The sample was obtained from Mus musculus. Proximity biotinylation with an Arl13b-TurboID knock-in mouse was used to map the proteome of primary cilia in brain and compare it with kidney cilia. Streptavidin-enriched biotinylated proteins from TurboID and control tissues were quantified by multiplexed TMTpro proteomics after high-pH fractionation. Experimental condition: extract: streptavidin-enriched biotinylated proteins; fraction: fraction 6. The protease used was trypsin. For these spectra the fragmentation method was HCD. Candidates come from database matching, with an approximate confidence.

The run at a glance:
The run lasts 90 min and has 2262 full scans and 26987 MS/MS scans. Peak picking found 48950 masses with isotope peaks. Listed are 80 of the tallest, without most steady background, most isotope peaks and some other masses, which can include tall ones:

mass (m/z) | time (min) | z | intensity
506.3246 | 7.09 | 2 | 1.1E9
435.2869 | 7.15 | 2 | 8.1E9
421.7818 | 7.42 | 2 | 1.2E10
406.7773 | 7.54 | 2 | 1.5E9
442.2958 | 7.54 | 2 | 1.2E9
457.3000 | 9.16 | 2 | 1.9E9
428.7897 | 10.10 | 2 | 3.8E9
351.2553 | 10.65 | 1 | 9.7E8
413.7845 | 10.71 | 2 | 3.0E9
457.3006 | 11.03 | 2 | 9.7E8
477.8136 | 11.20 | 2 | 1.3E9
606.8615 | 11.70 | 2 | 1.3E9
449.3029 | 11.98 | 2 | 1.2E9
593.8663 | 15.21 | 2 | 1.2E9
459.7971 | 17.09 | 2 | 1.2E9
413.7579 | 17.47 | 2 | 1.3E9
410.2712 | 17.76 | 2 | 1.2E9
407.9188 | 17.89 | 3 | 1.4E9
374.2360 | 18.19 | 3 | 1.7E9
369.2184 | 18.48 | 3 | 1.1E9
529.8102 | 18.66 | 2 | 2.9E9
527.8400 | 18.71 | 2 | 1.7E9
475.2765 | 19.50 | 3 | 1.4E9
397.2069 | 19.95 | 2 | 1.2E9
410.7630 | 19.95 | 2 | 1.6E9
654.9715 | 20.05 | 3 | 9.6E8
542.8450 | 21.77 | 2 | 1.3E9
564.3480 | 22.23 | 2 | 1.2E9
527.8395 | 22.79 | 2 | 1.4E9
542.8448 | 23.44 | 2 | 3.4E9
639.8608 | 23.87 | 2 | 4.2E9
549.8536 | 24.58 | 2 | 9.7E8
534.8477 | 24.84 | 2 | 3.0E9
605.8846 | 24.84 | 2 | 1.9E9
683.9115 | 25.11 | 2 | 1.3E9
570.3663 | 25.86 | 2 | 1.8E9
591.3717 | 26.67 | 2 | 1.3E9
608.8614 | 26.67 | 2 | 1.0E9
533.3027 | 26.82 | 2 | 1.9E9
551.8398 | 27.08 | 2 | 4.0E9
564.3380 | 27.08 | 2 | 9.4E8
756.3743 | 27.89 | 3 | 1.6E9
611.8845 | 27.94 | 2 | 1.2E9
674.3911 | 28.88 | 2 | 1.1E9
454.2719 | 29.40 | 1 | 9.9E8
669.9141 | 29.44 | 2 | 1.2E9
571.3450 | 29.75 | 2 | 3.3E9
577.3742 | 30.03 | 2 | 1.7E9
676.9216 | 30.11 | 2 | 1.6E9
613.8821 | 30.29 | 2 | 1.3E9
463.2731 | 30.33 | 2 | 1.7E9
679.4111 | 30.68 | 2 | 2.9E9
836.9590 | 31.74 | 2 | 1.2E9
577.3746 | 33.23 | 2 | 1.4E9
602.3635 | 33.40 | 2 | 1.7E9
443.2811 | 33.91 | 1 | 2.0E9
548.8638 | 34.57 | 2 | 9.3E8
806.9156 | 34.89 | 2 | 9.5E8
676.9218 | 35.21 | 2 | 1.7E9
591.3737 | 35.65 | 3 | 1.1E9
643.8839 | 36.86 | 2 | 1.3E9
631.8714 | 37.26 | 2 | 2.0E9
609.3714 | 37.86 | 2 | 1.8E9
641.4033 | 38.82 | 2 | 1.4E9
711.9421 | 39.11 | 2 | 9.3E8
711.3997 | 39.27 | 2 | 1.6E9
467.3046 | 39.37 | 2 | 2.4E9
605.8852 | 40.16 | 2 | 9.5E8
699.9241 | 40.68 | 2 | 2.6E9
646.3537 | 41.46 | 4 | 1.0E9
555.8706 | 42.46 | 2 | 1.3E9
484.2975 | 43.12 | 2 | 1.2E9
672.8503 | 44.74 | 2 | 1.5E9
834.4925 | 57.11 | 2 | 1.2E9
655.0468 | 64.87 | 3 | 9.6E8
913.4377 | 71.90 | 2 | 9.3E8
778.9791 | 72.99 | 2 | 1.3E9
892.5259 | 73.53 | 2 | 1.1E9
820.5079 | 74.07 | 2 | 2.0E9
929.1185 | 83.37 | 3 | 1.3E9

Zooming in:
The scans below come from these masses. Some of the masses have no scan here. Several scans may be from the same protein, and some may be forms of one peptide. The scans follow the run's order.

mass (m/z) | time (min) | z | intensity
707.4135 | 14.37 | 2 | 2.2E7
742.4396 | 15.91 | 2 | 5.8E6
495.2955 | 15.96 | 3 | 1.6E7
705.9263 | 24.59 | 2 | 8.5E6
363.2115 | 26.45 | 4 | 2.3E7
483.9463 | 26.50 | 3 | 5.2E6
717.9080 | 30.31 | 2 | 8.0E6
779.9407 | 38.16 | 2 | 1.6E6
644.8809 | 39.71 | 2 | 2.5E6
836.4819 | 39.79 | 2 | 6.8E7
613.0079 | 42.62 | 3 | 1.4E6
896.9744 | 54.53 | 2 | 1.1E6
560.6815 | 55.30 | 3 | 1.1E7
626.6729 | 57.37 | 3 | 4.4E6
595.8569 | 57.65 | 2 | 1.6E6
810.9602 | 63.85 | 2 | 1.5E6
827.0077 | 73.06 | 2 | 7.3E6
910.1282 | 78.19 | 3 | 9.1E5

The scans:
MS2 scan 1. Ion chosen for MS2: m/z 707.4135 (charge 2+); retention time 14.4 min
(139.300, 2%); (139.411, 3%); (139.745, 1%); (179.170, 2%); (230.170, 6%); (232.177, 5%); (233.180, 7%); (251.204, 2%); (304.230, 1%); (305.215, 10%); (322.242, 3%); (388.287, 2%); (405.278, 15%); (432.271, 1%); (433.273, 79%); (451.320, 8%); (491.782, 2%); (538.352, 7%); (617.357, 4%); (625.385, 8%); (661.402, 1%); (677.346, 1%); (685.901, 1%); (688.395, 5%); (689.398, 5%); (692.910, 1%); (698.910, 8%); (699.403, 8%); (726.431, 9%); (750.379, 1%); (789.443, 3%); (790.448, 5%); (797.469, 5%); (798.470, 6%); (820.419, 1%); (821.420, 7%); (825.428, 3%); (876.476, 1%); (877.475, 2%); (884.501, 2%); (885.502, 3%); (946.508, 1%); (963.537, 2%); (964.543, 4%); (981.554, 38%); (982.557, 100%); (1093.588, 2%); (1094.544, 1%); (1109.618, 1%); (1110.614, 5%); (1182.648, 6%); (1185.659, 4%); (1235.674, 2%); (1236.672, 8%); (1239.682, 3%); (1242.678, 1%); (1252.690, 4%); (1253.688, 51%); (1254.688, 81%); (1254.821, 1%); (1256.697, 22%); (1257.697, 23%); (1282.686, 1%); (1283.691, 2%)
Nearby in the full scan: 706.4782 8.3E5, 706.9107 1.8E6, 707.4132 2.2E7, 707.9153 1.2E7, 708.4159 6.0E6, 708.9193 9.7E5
Leading candidate: (tmtpro)-QPSATSSK(tmtpro) (almost certain, 99%)
Peak labels:
y1: 451.320
y2: 538.352
y3: 625.385
y4: 726.431
y5: 797.469
y6: 884.501
y7: 981.554
b1: 433.273
b3: 617.357
b4: 688.395
b5: 789.443
b6: 876.476
y7-H2O: 963.537
a1: 405.278
whole tag: 305.215

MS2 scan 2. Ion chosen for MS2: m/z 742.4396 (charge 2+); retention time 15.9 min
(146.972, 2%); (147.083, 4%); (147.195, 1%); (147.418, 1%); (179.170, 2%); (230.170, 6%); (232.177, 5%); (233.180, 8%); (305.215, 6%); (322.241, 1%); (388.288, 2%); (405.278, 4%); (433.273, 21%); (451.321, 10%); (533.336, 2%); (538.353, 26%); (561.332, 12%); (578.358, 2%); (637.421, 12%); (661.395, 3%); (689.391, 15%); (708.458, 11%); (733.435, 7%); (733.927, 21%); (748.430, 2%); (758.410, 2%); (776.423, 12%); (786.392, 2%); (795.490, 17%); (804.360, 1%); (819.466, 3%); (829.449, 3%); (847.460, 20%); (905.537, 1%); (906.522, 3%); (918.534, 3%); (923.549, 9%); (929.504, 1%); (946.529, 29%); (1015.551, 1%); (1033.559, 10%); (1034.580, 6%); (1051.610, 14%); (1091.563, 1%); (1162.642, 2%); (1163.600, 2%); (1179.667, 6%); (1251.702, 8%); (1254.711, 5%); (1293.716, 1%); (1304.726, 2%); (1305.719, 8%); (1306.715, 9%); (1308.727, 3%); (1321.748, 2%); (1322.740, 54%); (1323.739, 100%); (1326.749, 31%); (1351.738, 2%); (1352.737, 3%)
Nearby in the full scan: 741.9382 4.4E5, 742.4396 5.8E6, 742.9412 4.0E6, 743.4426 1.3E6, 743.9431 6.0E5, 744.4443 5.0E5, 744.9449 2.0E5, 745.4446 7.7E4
Leading candidate: (tmtpro)-QQQSAVSK(tmtpro) (almost certain, 99%)
Peak labels:
y1: 451.321
y2: 538.353
y3: 637.421
y4: 708.458
y5: 795.490
y6: 923.549
y7: 1051.610
b1: 433.273
b2: 561.332
b3: 689.391
b4: 776.423
b5: 847.460
b6: 946.529
b7: 1033.559
y6-H2O: 905.537
y6-NH3: 906.522
y7-NH3: 1034.580
b4-H2O: 758.410
b5-H2O: 829.449
b6-NH3: 929.504
b7-H2O: 1015.551
a1: 405.278
a2: 533.336
a3: 661.395
a4: 748.430
a5: 819.466
a6: 918.534
parent-H2O^2: 733.435
parent-NH3^2: 733.927
whole tag: 305.215

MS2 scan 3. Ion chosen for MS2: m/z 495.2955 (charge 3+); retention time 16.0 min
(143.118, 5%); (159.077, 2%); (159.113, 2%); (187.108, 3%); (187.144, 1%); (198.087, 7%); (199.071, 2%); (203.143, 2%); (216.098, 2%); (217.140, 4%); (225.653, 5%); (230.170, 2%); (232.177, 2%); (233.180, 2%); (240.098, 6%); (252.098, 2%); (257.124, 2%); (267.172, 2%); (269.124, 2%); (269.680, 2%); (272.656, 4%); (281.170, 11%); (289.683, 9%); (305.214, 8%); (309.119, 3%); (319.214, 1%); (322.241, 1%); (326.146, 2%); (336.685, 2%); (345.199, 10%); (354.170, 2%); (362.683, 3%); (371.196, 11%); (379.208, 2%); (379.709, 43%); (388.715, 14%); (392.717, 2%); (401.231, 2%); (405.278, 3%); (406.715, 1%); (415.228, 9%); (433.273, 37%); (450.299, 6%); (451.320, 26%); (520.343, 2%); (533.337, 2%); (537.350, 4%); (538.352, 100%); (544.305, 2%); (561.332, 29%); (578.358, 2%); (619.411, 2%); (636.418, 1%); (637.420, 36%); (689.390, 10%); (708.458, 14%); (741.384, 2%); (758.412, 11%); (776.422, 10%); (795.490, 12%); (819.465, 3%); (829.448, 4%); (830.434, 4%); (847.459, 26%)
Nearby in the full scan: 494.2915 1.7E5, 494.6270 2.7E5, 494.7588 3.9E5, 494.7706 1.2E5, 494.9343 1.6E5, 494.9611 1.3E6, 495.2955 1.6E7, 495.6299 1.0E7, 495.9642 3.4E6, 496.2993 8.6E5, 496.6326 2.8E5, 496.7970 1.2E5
Same neutral mass as scan 2, at another charge and at about the same time. Recurring here: that scan's b3, b4, b5, y1, y2, y3, y4 and y5.
Leading candidate: (tmtpro)-QQQSAVSK(tmtpro) (almost certain, 99%)
Peak labels:
y1: 451.320
y2: 538.352
y2^2: 269.680
y3: 637.420
y3^2: 319.214
y4: 708.458
y5: 795.490
b1: 433.273
b2: 561.332
b3: 689.390
b4: 776.422
b5: 847.459
y2-H2O: 520.343
y3-H2O: 619.411
b2-NH3: 544.305
b4-H2O: 758.412
b5-H2O: 829.448
b5-NH3: 830.434
a1: 405.278
a2: 533.337
a5: 819.465
int SA: 159.077
int VS-CO: 159.113
int VS: 187.108
int QS-H2O: 198.087
int QS: 216.098
int QQ: 257.124
whole tag: 305.214

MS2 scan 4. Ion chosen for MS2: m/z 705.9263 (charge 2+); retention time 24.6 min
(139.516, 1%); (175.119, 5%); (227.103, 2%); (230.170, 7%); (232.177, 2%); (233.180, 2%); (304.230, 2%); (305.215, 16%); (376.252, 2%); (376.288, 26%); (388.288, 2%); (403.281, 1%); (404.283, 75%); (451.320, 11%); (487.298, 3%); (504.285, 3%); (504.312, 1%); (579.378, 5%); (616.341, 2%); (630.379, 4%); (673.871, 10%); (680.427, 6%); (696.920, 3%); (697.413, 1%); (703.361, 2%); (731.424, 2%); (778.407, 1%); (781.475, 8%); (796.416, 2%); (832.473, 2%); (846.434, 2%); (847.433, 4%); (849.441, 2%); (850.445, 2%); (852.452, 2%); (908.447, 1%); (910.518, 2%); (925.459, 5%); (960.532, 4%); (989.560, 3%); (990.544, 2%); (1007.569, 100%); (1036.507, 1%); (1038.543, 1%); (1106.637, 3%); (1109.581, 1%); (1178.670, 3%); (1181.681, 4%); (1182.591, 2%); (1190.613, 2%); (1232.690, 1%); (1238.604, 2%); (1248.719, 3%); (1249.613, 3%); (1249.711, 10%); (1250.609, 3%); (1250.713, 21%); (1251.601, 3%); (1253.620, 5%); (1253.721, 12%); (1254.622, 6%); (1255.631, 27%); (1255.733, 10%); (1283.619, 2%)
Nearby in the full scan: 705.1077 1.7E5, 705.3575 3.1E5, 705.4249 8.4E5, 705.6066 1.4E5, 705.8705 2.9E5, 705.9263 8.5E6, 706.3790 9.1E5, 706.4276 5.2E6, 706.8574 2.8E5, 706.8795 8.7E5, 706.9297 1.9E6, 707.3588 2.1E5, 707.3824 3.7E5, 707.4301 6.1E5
Leading candidate: (tmtpro)-VPETTQK(tmtpro) (almost certain, 99%)
Peak labels:
y1: 451.320
y2: 579.378
y3: 680.427
y4: 781.475
y5: 910.518
y6: 1007.569
y6^2: 504.285
b1: 404.283
b3: 630.379
b4: 731.424
b5: 832.473
b6: 960.532
y6-H2O: 989.560
y6-NH3: 990.544
a1: 376.288
parent-H2O^2: 696.920
parent-NH3^2: 697.413
int PE: 227.103
whole tag: 305.215

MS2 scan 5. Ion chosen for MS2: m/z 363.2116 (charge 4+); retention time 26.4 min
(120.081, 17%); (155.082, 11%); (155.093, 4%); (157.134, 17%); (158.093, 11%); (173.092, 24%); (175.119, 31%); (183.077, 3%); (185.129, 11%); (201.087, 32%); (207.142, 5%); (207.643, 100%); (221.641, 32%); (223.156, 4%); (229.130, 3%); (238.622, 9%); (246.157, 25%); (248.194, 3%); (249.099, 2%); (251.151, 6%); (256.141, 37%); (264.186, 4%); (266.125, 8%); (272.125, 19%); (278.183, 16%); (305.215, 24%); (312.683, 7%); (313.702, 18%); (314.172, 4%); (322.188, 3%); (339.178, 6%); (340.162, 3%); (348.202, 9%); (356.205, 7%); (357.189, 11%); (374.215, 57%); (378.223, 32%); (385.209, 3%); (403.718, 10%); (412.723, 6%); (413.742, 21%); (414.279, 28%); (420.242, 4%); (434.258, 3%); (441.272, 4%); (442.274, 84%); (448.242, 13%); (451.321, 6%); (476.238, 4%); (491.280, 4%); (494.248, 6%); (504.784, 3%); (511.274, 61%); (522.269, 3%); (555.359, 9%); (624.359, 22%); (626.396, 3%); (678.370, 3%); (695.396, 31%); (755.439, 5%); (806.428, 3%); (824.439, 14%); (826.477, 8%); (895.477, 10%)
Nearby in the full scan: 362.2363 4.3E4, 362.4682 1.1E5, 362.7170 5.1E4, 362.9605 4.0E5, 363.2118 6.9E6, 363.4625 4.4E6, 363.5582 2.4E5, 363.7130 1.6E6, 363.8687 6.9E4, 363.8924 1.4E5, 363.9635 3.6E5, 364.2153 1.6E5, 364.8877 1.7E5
Leading candidate: (tmtpro)-HLAEALHQAR (almost certain, 99%)
Peak labels:
y1: 175.119
y2: 246.157
y3: 374.215
y4: 511.274
y4^2: 256.141
y5: 624.359
y5^2: 312.683
y6: 695.396
y6^2: 348.202
y7: 824.439
y7^2: 412.723
y8: 895.477
y8^2: 448.242
y9^2: 504.784
b1: 442.274
b1^2: 221.641
b2: 555.359
b2^2: 278.183
b3: 626.396
b3^2: 313.702
b4: 755.439
b4^2: 378.223
b5: 826.477
b5^2: 413.742
y1-NH3: 158.093
y2-NH3: 229.130
y3-H2O: 356.205
y3-NH3: 357.189
y4-NH3: 494.248
y6-NH3: 678.370
y7-H2O: 806.428
y7-H2O^2: 403.718
a1: 414.279
int LA-CO: 157.134
int AE-CO: 173.092
int AE-H2O: 183.077
int LA: 185.129
int AE: 201.087
int LH-CO: 223.156
int LH: 251.151
int HQ: 266.125
int AEA: 272.125
int LAE: 314.172
int ALH: 322.188
int LAEA: 385.209
whole tag: 305.215

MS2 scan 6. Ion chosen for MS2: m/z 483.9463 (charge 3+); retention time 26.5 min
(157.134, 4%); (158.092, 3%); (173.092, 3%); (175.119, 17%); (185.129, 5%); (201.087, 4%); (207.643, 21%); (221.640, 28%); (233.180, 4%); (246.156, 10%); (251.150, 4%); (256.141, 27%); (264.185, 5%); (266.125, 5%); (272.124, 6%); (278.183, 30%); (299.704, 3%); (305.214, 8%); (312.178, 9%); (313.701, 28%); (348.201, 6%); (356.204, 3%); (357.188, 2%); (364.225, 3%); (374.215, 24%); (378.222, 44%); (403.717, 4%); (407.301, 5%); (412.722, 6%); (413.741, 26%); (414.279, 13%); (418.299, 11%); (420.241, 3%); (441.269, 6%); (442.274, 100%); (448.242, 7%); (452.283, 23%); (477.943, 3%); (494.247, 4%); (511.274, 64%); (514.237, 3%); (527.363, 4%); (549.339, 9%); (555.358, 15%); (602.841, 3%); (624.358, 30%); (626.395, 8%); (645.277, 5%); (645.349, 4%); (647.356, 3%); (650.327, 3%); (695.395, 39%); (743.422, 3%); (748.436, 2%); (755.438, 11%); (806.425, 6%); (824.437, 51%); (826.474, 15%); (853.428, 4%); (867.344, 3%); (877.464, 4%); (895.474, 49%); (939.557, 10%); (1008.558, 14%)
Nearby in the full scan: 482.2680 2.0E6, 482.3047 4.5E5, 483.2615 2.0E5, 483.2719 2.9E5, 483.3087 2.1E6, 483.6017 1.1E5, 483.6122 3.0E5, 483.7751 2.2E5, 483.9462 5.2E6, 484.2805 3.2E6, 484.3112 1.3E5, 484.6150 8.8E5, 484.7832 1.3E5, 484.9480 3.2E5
Same neutral mass as scan 5, at another charge and at about the same time. The peaks in common include scan 5's y4^2, y5, y6, y6^2, y7, y7^2, y8 and y8^2.
Leading candidate: (tmtpro)-HLAEALHQAR (almost certain, 99%)
Peak labels:
y1: 175.119
y2: 246.156
y3: 374.215
y4: 511.274
y4^2: 256.141
y5: 624.358
y6: 695.395
y6^2: 348.201
y7: 824.437
y7^2: 412.722
y8: 895.474
y8^2: 448.242
y9: 1008.558
b1: 442.274
b1^2: 221.640
b2: 555.358
b2^2: 278.183
b3: 626.395
b3^2: 313.701
b4: 755.438
b4^2: 378.222
b5: 826.474
b5^2: 413.741
b6: 939.557
b8^2: 602.841
y1-NH3: 158.092
y3-H2O: 356.204
y3-NH3: 357.188
y4-NH3: 494.247
y7-H2O: 806.425
y7-H2O^2: 403.717
y8-H2O: 877.464
a1: 414.279
a2: 527.363
parent-H2O^3: 477.943
int LA-CO: 157.134
int AE-CO: 173.092
int LA: 185.129
int AE: 201.087
int LH: 251.150
int HQ: 266.125
int AEA: 272.124
whole tag: 305.214

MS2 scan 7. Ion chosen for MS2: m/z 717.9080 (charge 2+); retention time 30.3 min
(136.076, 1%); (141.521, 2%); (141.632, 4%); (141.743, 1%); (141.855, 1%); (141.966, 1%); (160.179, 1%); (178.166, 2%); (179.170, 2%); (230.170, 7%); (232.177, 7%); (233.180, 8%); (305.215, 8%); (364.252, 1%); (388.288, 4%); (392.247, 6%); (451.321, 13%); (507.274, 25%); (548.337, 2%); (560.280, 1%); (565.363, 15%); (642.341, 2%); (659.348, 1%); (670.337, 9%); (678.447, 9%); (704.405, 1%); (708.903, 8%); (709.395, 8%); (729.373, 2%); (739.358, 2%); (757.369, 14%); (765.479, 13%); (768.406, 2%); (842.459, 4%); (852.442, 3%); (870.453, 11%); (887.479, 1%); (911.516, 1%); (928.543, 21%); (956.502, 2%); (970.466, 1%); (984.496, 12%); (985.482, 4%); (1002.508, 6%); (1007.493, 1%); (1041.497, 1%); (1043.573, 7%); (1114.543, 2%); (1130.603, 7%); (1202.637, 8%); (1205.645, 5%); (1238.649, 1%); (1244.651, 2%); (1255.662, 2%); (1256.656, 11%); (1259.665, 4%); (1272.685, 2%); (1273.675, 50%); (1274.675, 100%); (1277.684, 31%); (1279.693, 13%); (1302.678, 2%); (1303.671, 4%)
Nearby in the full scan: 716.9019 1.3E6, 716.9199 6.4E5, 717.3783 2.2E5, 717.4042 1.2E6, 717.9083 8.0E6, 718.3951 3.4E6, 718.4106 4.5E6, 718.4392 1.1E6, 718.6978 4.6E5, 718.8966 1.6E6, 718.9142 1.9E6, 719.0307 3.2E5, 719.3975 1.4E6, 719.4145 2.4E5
Leading candidate: (tmtpro)-SDYSLNK(tmtpro) (almost certain, 99%)
Peak labels:
y1: 451.321
y2: 565.363
y3: 678.447
y4: 765.479
y5: 928.543
y6: 1043.573
b1: 392.247
b2: 507.274
b3: 670.337
b4: 757.369
b5: 870.453
b6: 984.496
y2-NH3: 548.337
y5-NH3: 911.516
b4-H2O: 739.358
b5-H2O: 852.442
a1: 364.252
a3: 642.341
a4: 729.373
a5: 842.459
a6: 956.502
parent-H2O^2: 708.903
parent-NH3^2: 709.395
Y immonium: 136.076
whole tag: 305.215

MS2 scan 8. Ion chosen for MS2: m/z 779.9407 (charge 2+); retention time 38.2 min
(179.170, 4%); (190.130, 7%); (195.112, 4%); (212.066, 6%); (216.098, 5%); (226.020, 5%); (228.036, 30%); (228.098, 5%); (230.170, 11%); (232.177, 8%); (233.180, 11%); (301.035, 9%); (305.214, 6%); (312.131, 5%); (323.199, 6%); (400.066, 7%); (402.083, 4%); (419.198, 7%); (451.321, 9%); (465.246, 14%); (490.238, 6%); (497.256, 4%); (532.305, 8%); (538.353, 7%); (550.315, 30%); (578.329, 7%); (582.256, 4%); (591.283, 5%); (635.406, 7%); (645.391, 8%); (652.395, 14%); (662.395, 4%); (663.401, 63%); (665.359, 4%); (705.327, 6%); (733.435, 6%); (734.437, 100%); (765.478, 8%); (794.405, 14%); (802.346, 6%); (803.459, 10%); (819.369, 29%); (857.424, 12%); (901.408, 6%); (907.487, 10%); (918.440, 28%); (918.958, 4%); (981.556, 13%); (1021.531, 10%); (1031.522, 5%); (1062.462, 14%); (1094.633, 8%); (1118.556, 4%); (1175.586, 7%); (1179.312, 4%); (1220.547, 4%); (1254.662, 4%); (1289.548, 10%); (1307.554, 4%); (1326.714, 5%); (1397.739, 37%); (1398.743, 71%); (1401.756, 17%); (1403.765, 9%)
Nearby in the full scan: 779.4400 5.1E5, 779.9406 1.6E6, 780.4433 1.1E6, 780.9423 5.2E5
Leading candidate: (tmtpro)-C(cam)ISELNSK(tmtpro) (highly likely, 90%)
Peak labels:
y1: 451.321
y2: 538.353
y3: 652.395
y4: 765.478
y6: 981.556
y7: 1094.633
b1: 465.246
b2: 578.329
b3: 665.359
b4: 794.405
b5: 907.487
b6: 1021.531
whole tag: 305.214

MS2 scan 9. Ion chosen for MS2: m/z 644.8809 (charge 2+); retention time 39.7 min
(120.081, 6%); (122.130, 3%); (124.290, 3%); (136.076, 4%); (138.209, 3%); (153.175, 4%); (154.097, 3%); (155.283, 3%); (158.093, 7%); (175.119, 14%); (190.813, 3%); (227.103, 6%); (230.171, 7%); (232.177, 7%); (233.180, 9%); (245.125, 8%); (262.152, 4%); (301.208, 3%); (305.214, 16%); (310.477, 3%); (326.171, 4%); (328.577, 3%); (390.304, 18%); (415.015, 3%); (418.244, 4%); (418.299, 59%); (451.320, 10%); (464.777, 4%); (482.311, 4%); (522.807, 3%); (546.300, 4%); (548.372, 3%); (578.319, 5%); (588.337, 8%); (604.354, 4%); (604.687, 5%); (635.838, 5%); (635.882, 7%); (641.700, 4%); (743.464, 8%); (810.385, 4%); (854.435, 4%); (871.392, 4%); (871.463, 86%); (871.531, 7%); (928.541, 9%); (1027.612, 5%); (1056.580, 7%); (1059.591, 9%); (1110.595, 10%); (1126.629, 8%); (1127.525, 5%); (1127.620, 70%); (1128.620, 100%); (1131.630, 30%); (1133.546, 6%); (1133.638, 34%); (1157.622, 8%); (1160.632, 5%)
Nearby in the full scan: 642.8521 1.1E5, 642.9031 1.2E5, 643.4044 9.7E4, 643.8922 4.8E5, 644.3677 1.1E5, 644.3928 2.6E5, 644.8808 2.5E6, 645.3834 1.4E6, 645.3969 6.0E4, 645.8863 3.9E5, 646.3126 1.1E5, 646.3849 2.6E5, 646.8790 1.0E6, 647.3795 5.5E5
Leading candidate: (tmtpro)-LPEVQGVSR (almost certain, 99%)
Peak labels:
y1: 175.119
y2: 262.152
y4: 418.244
y5: 546.300
y8: 871.463
b1: 418.299
b4: 743.464
b6: 928.541
b7: 1027.612
y1-NH3: 158.093
y2-NH3: 245.125
y8-NH3: 854.435
a1: 390.304
parent-H2O^2: 635.882
int PEV: 326.171
whole tag: 305.214

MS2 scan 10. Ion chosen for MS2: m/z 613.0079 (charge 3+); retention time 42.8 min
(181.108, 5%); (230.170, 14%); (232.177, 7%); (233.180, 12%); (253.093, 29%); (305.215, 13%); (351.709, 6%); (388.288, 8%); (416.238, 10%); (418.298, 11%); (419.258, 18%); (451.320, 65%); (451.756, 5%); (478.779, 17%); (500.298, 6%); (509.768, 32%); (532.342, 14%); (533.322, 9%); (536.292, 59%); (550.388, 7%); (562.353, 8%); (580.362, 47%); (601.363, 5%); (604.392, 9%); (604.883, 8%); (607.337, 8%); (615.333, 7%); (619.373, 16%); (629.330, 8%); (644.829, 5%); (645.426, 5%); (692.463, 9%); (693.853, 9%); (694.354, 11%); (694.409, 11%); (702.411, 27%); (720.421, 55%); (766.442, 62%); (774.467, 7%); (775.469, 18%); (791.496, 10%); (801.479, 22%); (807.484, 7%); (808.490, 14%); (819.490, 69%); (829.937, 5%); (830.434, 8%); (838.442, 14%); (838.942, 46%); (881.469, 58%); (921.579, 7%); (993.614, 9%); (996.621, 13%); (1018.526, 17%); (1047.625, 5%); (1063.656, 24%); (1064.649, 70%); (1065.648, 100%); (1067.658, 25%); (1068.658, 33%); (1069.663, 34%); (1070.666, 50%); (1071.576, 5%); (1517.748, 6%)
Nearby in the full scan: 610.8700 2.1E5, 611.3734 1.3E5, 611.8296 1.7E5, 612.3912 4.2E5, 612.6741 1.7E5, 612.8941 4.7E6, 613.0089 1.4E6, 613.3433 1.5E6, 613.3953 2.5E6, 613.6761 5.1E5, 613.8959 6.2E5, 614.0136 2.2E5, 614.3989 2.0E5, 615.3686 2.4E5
Leading candidate: (tmtpro)-NLSTVHDWEK(tmtpro) (almost certain, 99%)
Peak labels:
y1: 451.320
y2: 580.362
y3: 766.442
y4: 881.469
y5: 1018.526
y5^2: 509.768
b1: 419.258
b2: 532.342
b3: 619.373
b4: 720.421
b5: 819.490
b6^2: 478.779
b7: 1071.576
b7^2: 536.292
b8^2: 629.330
b9^2: 693.853
y2-H2O: 562.353
y8-NH3^2: 644.829
b3-H2O: 601.363
b4-H2O: 702.411
b5-H2O: 801.479
a5: 791.496
parent-NH3^3: 607.337
int HD: 253.093
whole tag: 305.215
b9^2 13C: 694.354

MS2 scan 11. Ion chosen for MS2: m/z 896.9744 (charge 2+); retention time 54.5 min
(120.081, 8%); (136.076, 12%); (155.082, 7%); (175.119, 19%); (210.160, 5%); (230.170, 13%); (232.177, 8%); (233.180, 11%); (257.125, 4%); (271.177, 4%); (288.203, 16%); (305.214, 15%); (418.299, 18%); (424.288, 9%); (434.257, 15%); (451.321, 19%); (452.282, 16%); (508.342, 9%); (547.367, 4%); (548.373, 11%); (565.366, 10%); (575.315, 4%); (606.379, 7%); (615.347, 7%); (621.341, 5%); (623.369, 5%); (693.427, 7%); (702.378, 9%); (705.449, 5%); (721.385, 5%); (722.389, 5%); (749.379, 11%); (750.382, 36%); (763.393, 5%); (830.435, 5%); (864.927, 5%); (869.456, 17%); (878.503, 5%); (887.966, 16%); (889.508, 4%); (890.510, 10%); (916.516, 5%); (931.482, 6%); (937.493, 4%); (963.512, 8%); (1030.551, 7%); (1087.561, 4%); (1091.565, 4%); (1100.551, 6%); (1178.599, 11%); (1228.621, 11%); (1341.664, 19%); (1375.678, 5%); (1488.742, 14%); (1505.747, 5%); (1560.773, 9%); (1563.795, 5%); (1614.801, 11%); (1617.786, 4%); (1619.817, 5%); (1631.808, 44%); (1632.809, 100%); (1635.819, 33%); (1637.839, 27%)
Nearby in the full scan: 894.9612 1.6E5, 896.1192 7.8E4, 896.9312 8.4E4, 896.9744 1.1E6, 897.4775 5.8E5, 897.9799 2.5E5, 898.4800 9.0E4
Leading candidate: (tmtpro)-FYSQTVSTASELR (almost certain, 99%)
Peak labels:
y1: 175.119
y2: 288.203
y5: 575.315
y7: 763.393
y9: 963.512
y10: 1091.565
y11: 1178.599
y12: 1341.664
b1: 452.282
b2: 615.347
b3: 702.378
b4: 830.435
b5: 931.482
b6: 1030.551
b11: 1505.747
y2-NH3: 271.177
b7-NH3: 1100.551
a1: 424.288
parent-H2O^2: 887.966
F immonium: 120.081
Y immonium: 136.076
whole tag: 305.214

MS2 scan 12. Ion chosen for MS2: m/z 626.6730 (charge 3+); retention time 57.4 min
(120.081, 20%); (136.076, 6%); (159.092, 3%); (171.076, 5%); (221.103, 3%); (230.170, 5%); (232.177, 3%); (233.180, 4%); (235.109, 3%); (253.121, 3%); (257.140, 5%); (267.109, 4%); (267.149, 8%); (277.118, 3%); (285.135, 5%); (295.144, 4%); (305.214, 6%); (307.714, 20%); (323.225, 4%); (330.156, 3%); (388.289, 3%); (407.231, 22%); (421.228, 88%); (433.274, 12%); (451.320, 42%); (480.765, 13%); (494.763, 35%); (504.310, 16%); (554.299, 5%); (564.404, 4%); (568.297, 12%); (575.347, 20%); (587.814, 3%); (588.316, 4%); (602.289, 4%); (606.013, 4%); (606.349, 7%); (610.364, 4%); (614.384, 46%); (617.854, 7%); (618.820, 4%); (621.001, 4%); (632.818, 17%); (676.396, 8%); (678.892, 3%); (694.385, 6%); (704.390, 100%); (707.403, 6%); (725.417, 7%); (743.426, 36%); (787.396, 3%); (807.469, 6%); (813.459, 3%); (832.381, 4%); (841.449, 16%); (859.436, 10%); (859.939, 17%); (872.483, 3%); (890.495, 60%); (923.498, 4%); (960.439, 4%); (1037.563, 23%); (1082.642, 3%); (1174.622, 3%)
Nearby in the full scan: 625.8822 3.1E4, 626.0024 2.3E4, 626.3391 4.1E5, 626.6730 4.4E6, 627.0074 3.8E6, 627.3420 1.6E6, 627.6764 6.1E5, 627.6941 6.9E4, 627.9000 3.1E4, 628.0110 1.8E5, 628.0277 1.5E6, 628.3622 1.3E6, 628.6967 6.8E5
Leading candidate: (tmtpro)-QAAEHFFEYK(tmtpro) (almost certain, 99%)
Peak labels:
y1: 451.320
y2: 614.384
y3: 743.426
y4: 890.495
y5: 1037.563
y6: 1174.622
y6^2: 587.814
b1: 433.274
b2: 504.310
b3: 575.347
b4: 704.390
b5: 841.449
b5^2: 421.228
b6^2: 494.763
b7^2: 568.297
b8^2: 632.818
y3-H2O: 725.417
y4-H2O: 872.483
a4: 676.396
a5: 813.459
parent-NH3^3: 621.001
int HF-CO: 257.140
int EH: 267.109
int FF-CO: 267.149
int FE: 277.118
int HF: 285.135
int FF: 295.144
F immonium: 120.081
Y immonium: 136.076
whole tag: 305.214

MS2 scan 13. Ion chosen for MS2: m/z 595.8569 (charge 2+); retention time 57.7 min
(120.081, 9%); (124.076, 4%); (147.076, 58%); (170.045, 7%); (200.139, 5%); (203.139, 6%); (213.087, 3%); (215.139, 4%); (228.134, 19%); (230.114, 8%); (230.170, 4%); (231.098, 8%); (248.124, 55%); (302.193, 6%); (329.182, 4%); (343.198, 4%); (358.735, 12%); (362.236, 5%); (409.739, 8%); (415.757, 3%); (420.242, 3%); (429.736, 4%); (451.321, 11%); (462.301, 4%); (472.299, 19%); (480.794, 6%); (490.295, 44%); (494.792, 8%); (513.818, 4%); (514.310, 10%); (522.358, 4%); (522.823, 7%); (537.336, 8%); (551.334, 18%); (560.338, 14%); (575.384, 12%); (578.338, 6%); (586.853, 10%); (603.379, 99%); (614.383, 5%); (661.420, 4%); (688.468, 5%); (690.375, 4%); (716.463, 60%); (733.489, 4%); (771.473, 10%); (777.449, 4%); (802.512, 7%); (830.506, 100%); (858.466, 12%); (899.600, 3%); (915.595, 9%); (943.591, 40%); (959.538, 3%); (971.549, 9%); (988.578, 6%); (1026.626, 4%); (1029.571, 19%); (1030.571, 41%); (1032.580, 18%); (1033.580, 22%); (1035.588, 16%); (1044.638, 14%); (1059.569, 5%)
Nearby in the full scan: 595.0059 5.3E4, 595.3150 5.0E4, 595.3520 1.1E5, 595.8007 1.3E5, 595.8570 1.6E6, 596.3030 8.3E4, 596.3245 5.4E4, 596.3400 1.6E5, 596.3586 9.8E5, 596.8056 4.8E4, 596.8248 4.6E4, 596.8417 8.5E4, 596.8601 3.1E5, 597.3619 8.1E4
Leading candidate: (tmtpro)-GQILNLTQ (almost certain, 99%)
Peak labels:
y1: 147.076
y2: 248.124
b1: 362.236
b2: 490.295
b3: 603.379
b4: 716.463
b5: 830.506
b6: 943.591
b7: 1044.638
y2-H2O: 230.114
y2-NH3: 231.098
y3-H2O: 343.198
b7-H2O: 1026.626
a2: 462.301
a3: 575.384
a4: 688.468
a5: 802.512
a6: 915.595
parent-H2O^2: 586.853
int LN-CO: 200.139
int LT: 215.139
int LN: 228.134
int NLT: 329.182

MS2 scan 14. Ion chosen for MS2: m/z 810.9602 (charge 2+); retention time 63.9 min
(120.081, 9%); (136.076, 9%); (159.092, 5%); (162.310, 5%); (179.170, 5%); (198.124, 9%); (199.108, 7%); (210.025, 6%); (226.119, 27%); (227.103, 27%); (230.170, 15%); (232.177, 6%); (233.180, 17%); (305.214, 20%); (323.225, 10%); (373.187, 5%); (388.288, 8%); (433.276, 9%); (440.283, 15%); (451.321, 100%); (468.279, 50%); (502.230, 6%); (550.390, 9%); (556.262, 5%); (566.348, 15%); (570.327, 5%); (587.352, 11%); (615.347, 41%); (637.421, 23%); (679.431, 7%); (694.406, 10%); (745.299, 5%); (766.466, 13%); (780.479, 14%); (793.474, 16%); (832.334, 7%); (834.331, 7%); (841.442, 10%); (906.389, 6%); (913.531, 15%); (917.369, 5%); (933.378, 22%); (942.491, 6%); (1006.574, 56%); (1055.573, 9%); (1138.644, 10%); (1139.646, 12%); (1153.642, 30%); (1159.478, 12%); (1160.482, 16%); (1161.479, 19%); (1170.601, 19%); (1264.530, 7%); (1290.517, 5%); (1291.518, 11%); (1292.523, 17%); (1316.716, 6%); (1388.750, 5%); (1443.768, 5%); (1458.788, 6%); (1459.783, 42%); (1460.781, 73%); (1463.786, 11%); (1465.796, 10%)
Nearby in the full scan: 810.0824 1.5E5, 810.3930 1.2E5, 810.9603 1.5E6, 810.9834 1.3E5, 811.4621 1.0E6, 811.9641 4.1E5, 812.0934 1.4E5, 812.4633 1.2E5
Leading candidate: (tmtpro)-YFPETLDK(tmtpro) (almost certain, 99%)
Peak labels:
y1: 451.321
y2: 566.348
y3: 679.431
y4: 780.479
y6: 1006.574
y7: 1153.642
b1: 468.279
b2: 615.347
b4: 841.442
b5: 942.491
b6: 1055.573
b7: 1170.601
a1: 440.283
a2: 587.352
int PETLD: 556.262
F immonium: 120.081
Y immonium: 136.076
whole tag: 305.214

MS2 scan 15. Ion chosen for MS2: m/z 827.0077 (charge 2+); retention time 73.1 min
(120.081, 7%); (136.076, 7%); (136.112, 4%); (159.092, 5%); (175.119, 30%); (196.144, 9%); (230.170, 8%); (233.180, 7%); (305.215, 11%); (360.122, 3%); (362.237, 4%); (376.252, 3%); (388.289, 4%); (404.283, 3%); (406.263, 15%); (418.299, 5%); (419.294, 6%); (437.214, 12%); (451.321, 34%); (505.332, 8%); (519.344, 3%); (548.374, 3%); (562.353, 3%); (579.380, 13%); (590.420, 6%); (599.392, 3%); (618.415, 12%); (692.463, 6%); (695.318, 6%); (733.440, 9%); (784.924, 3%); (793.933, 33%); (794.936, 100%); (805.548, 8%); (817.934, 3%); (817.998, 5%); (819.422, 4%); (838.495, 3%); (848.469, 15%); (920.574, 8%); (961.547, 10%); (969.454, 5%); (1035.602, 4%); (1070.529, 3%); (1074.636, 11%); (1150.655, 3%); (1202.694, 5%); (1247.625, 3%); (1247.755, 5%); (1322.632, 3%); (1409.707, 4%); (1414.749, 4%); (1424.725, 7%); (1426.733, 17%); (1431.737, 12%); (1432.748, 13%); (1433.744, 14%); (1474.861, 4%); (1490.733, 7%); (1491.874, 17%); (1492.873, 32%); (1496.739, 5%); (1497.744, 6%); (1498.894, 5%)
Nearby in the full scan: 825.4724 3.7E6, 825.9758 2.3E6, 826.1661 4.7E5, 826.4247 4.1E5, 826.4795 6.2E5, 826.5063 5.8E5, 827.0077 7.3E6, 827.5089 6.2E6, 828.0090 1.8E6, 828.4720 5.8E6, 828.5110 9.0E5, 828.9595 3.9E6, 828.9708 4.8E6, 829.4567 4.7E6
Leading candidate: (tmtpro)-TVIDDLIQK(tmtpro) (almost certain, 99%)
Peak labels:
y1: 451.321
y2: 579.380
y3: 692.463
y4: 805.548
y5: 920.574
y6: 1035.602
y8: 1247.755
b1: 406.263
b2: 505.332
b3: 618.415
b4: 733.440
b5: 848.469
b6: 961.547
b7: 1074.636
b8: 1202.694
y2-NH3: 562.353
a3: 590.420
parent-H2O^2: 817.998
whole tag: 305.215

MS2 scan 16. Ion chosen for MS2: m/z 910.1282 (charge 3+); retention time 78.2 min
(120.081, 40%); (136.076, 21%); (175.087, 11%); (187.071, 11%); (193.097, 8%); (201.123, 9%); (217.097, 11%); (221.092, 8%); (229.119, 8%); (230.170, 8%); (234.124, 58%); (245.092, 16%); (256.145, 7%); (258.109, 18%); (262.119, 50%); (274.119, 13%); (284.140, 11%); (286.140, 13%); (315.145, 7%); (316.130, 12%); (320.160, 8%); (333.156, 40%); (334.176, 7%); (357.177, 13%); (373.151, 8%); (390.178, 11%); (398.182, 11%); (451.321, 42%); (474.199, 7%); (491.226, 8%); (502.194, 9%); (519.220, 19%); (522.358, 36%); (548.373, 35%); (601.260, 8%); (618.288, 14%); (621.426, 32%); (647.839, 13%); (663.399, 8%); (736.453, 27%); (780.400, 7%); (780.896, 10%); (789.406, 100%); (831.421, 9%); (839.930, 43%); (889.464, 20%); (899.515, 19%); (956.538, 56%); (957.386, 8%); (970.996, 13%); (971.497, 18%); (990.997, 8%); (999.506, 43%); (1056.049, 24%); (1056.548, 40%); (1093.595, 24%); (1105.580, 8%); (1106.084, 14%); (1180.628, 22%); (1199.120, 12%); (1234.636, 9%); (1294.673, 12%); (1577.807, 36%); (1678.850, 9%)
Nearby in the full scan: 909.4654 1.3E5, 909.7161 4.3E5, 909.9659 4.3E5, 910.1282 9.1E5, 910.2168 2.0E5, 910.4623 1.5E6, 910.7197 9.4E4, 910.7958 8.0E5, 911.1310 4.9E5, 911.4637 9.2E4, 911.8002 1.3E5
Leading candidate: NFAGEVLGYVTPWNSHGYDVAK(tmtpro) (almost certain, 99%)
Peak labels:
y1: 451.321
y2: 522.358
y3: 621.426
y4: 736.453
y5: 899.515
y6: 956.538
y7: 1093.595
y8: 1180.628
y9: 1294.673
y9^2: 647.839
y11: 1577.807
y11^2: 789.406
y12: 1678.850
y12^2: 839.930
y13^2: 889.464
y14^2: 970.996
y15^2: 999.506
y16^2: 1056.049
y17^2: 1105.580
b2: 262.119
b3: 333.156
b4: 390.178
b5: 519.220
b6: 618.288
y11-H2O^2: 780.400
y11-NH3^2: 780.896
y12-NH3^2: 831.421
y15-NH3^2: 990.997
b2-NH3: 245.092
b3-H2O: 315.145
b3-NH3: 316.130
b4-NH3: 373.151
b5-NH3: 502.194
b6-NH3: 601.260
a2: 234.124
a5: 491.226
int GE: 187.071
int GY-CO: 193.097
int VT: 201.123
int GY: 221.092
int EV: 229.119
int PW-CO: 256.145
int AGE: 258.109
int PW: 284.140
int GEV: 286.140
int GYV: 320.160
int LGY: 334.176
int AGEV: 357.177
int PWN: 398.182
F immonium: 120.081
Y immonium: 136.076
y14^2 13C: 971.497
y16^2 13C: 1056.548
y17^2 13C: 1106.084

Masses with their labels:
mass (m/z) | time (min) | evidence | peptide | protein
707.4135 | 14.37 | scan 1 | (tmtpro)-QPSATSSK(tmtpro) | Vps50
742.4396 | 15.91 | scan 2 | (tmtpro)-QQQSAVSK(tmtpro) | Vps50
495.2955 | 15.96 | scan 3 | (tmtpro)-QQQSAVSK(tmtpro) | Vps50
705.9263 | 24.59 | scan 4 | (tmtpro)-VPETTQK(tmtpro) | Ak3
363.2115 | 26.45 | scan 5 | (tmtpro)-HLAEALHQAR | Chid1
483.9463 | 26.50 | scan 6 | (tmtpro)-HLAEALHQAR | Chid1
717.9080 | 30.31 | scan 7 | (tmtpro)-SDYSLNK(tmtpro) | Vps50
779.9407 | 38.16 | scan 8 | (tmtpro)-C(cam)ISELNSK(tmtpro) | Vps50
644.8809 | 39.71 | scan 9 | (tmtpro)-LPEVQGVSR | Vps16
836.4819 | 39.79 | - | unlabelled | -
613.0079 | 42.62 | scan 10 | (tmtpro)-NLSTVHDWEK(tmtpro) | Dync2h1
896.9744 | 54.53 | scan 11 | (tmtpro)-FYSQTVSTASELR | Vps50
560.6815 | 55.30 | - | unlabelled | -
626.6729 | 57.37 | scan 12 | (tmtpro)-QAAEHFFEYK(tmtpro) | Chid1
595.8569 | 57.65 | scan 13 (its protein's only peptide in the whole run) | (tmtpro)-GQILNLTQ | Pi4k2a (or a close relative) (rests on one peptide)
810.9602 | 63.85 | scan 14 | (tmtpro)-YFPETLDK(tmtpro) | Dync2h1
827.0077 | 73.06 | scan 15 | (tmtpro)-TVIDDLIQK(tmtpro) | Dync2h1
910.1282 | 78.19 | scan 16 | NFAGEVLGYVTPWNSHGYDVAK(tmtpro) | Chid1

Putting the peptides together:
- Scans 1, 2, 3, 7, 8 and 11: 5 peptides of Syndetin (Vps50, Q8CI71). These scans cover residues 95-102, 218-225, 502-509, 595-601 and 765-777 of its 964 residues.
- Scans 5, 6, 12 and 16: 3 peptides of Chitinase domain-containing protein 1 (Chid1, Q922Q9). These scans cover residues 76-97, 211-220 and 337-346 of its 393 residues.
- Scans 10, 14 and 15: 3 peptides of Cytoplasmic dynein 2 heavy chain 1 (Dync2h1, Q45VK7). These scans cover residues 319-326, 875-884 and 917-925 of its 4306 residues.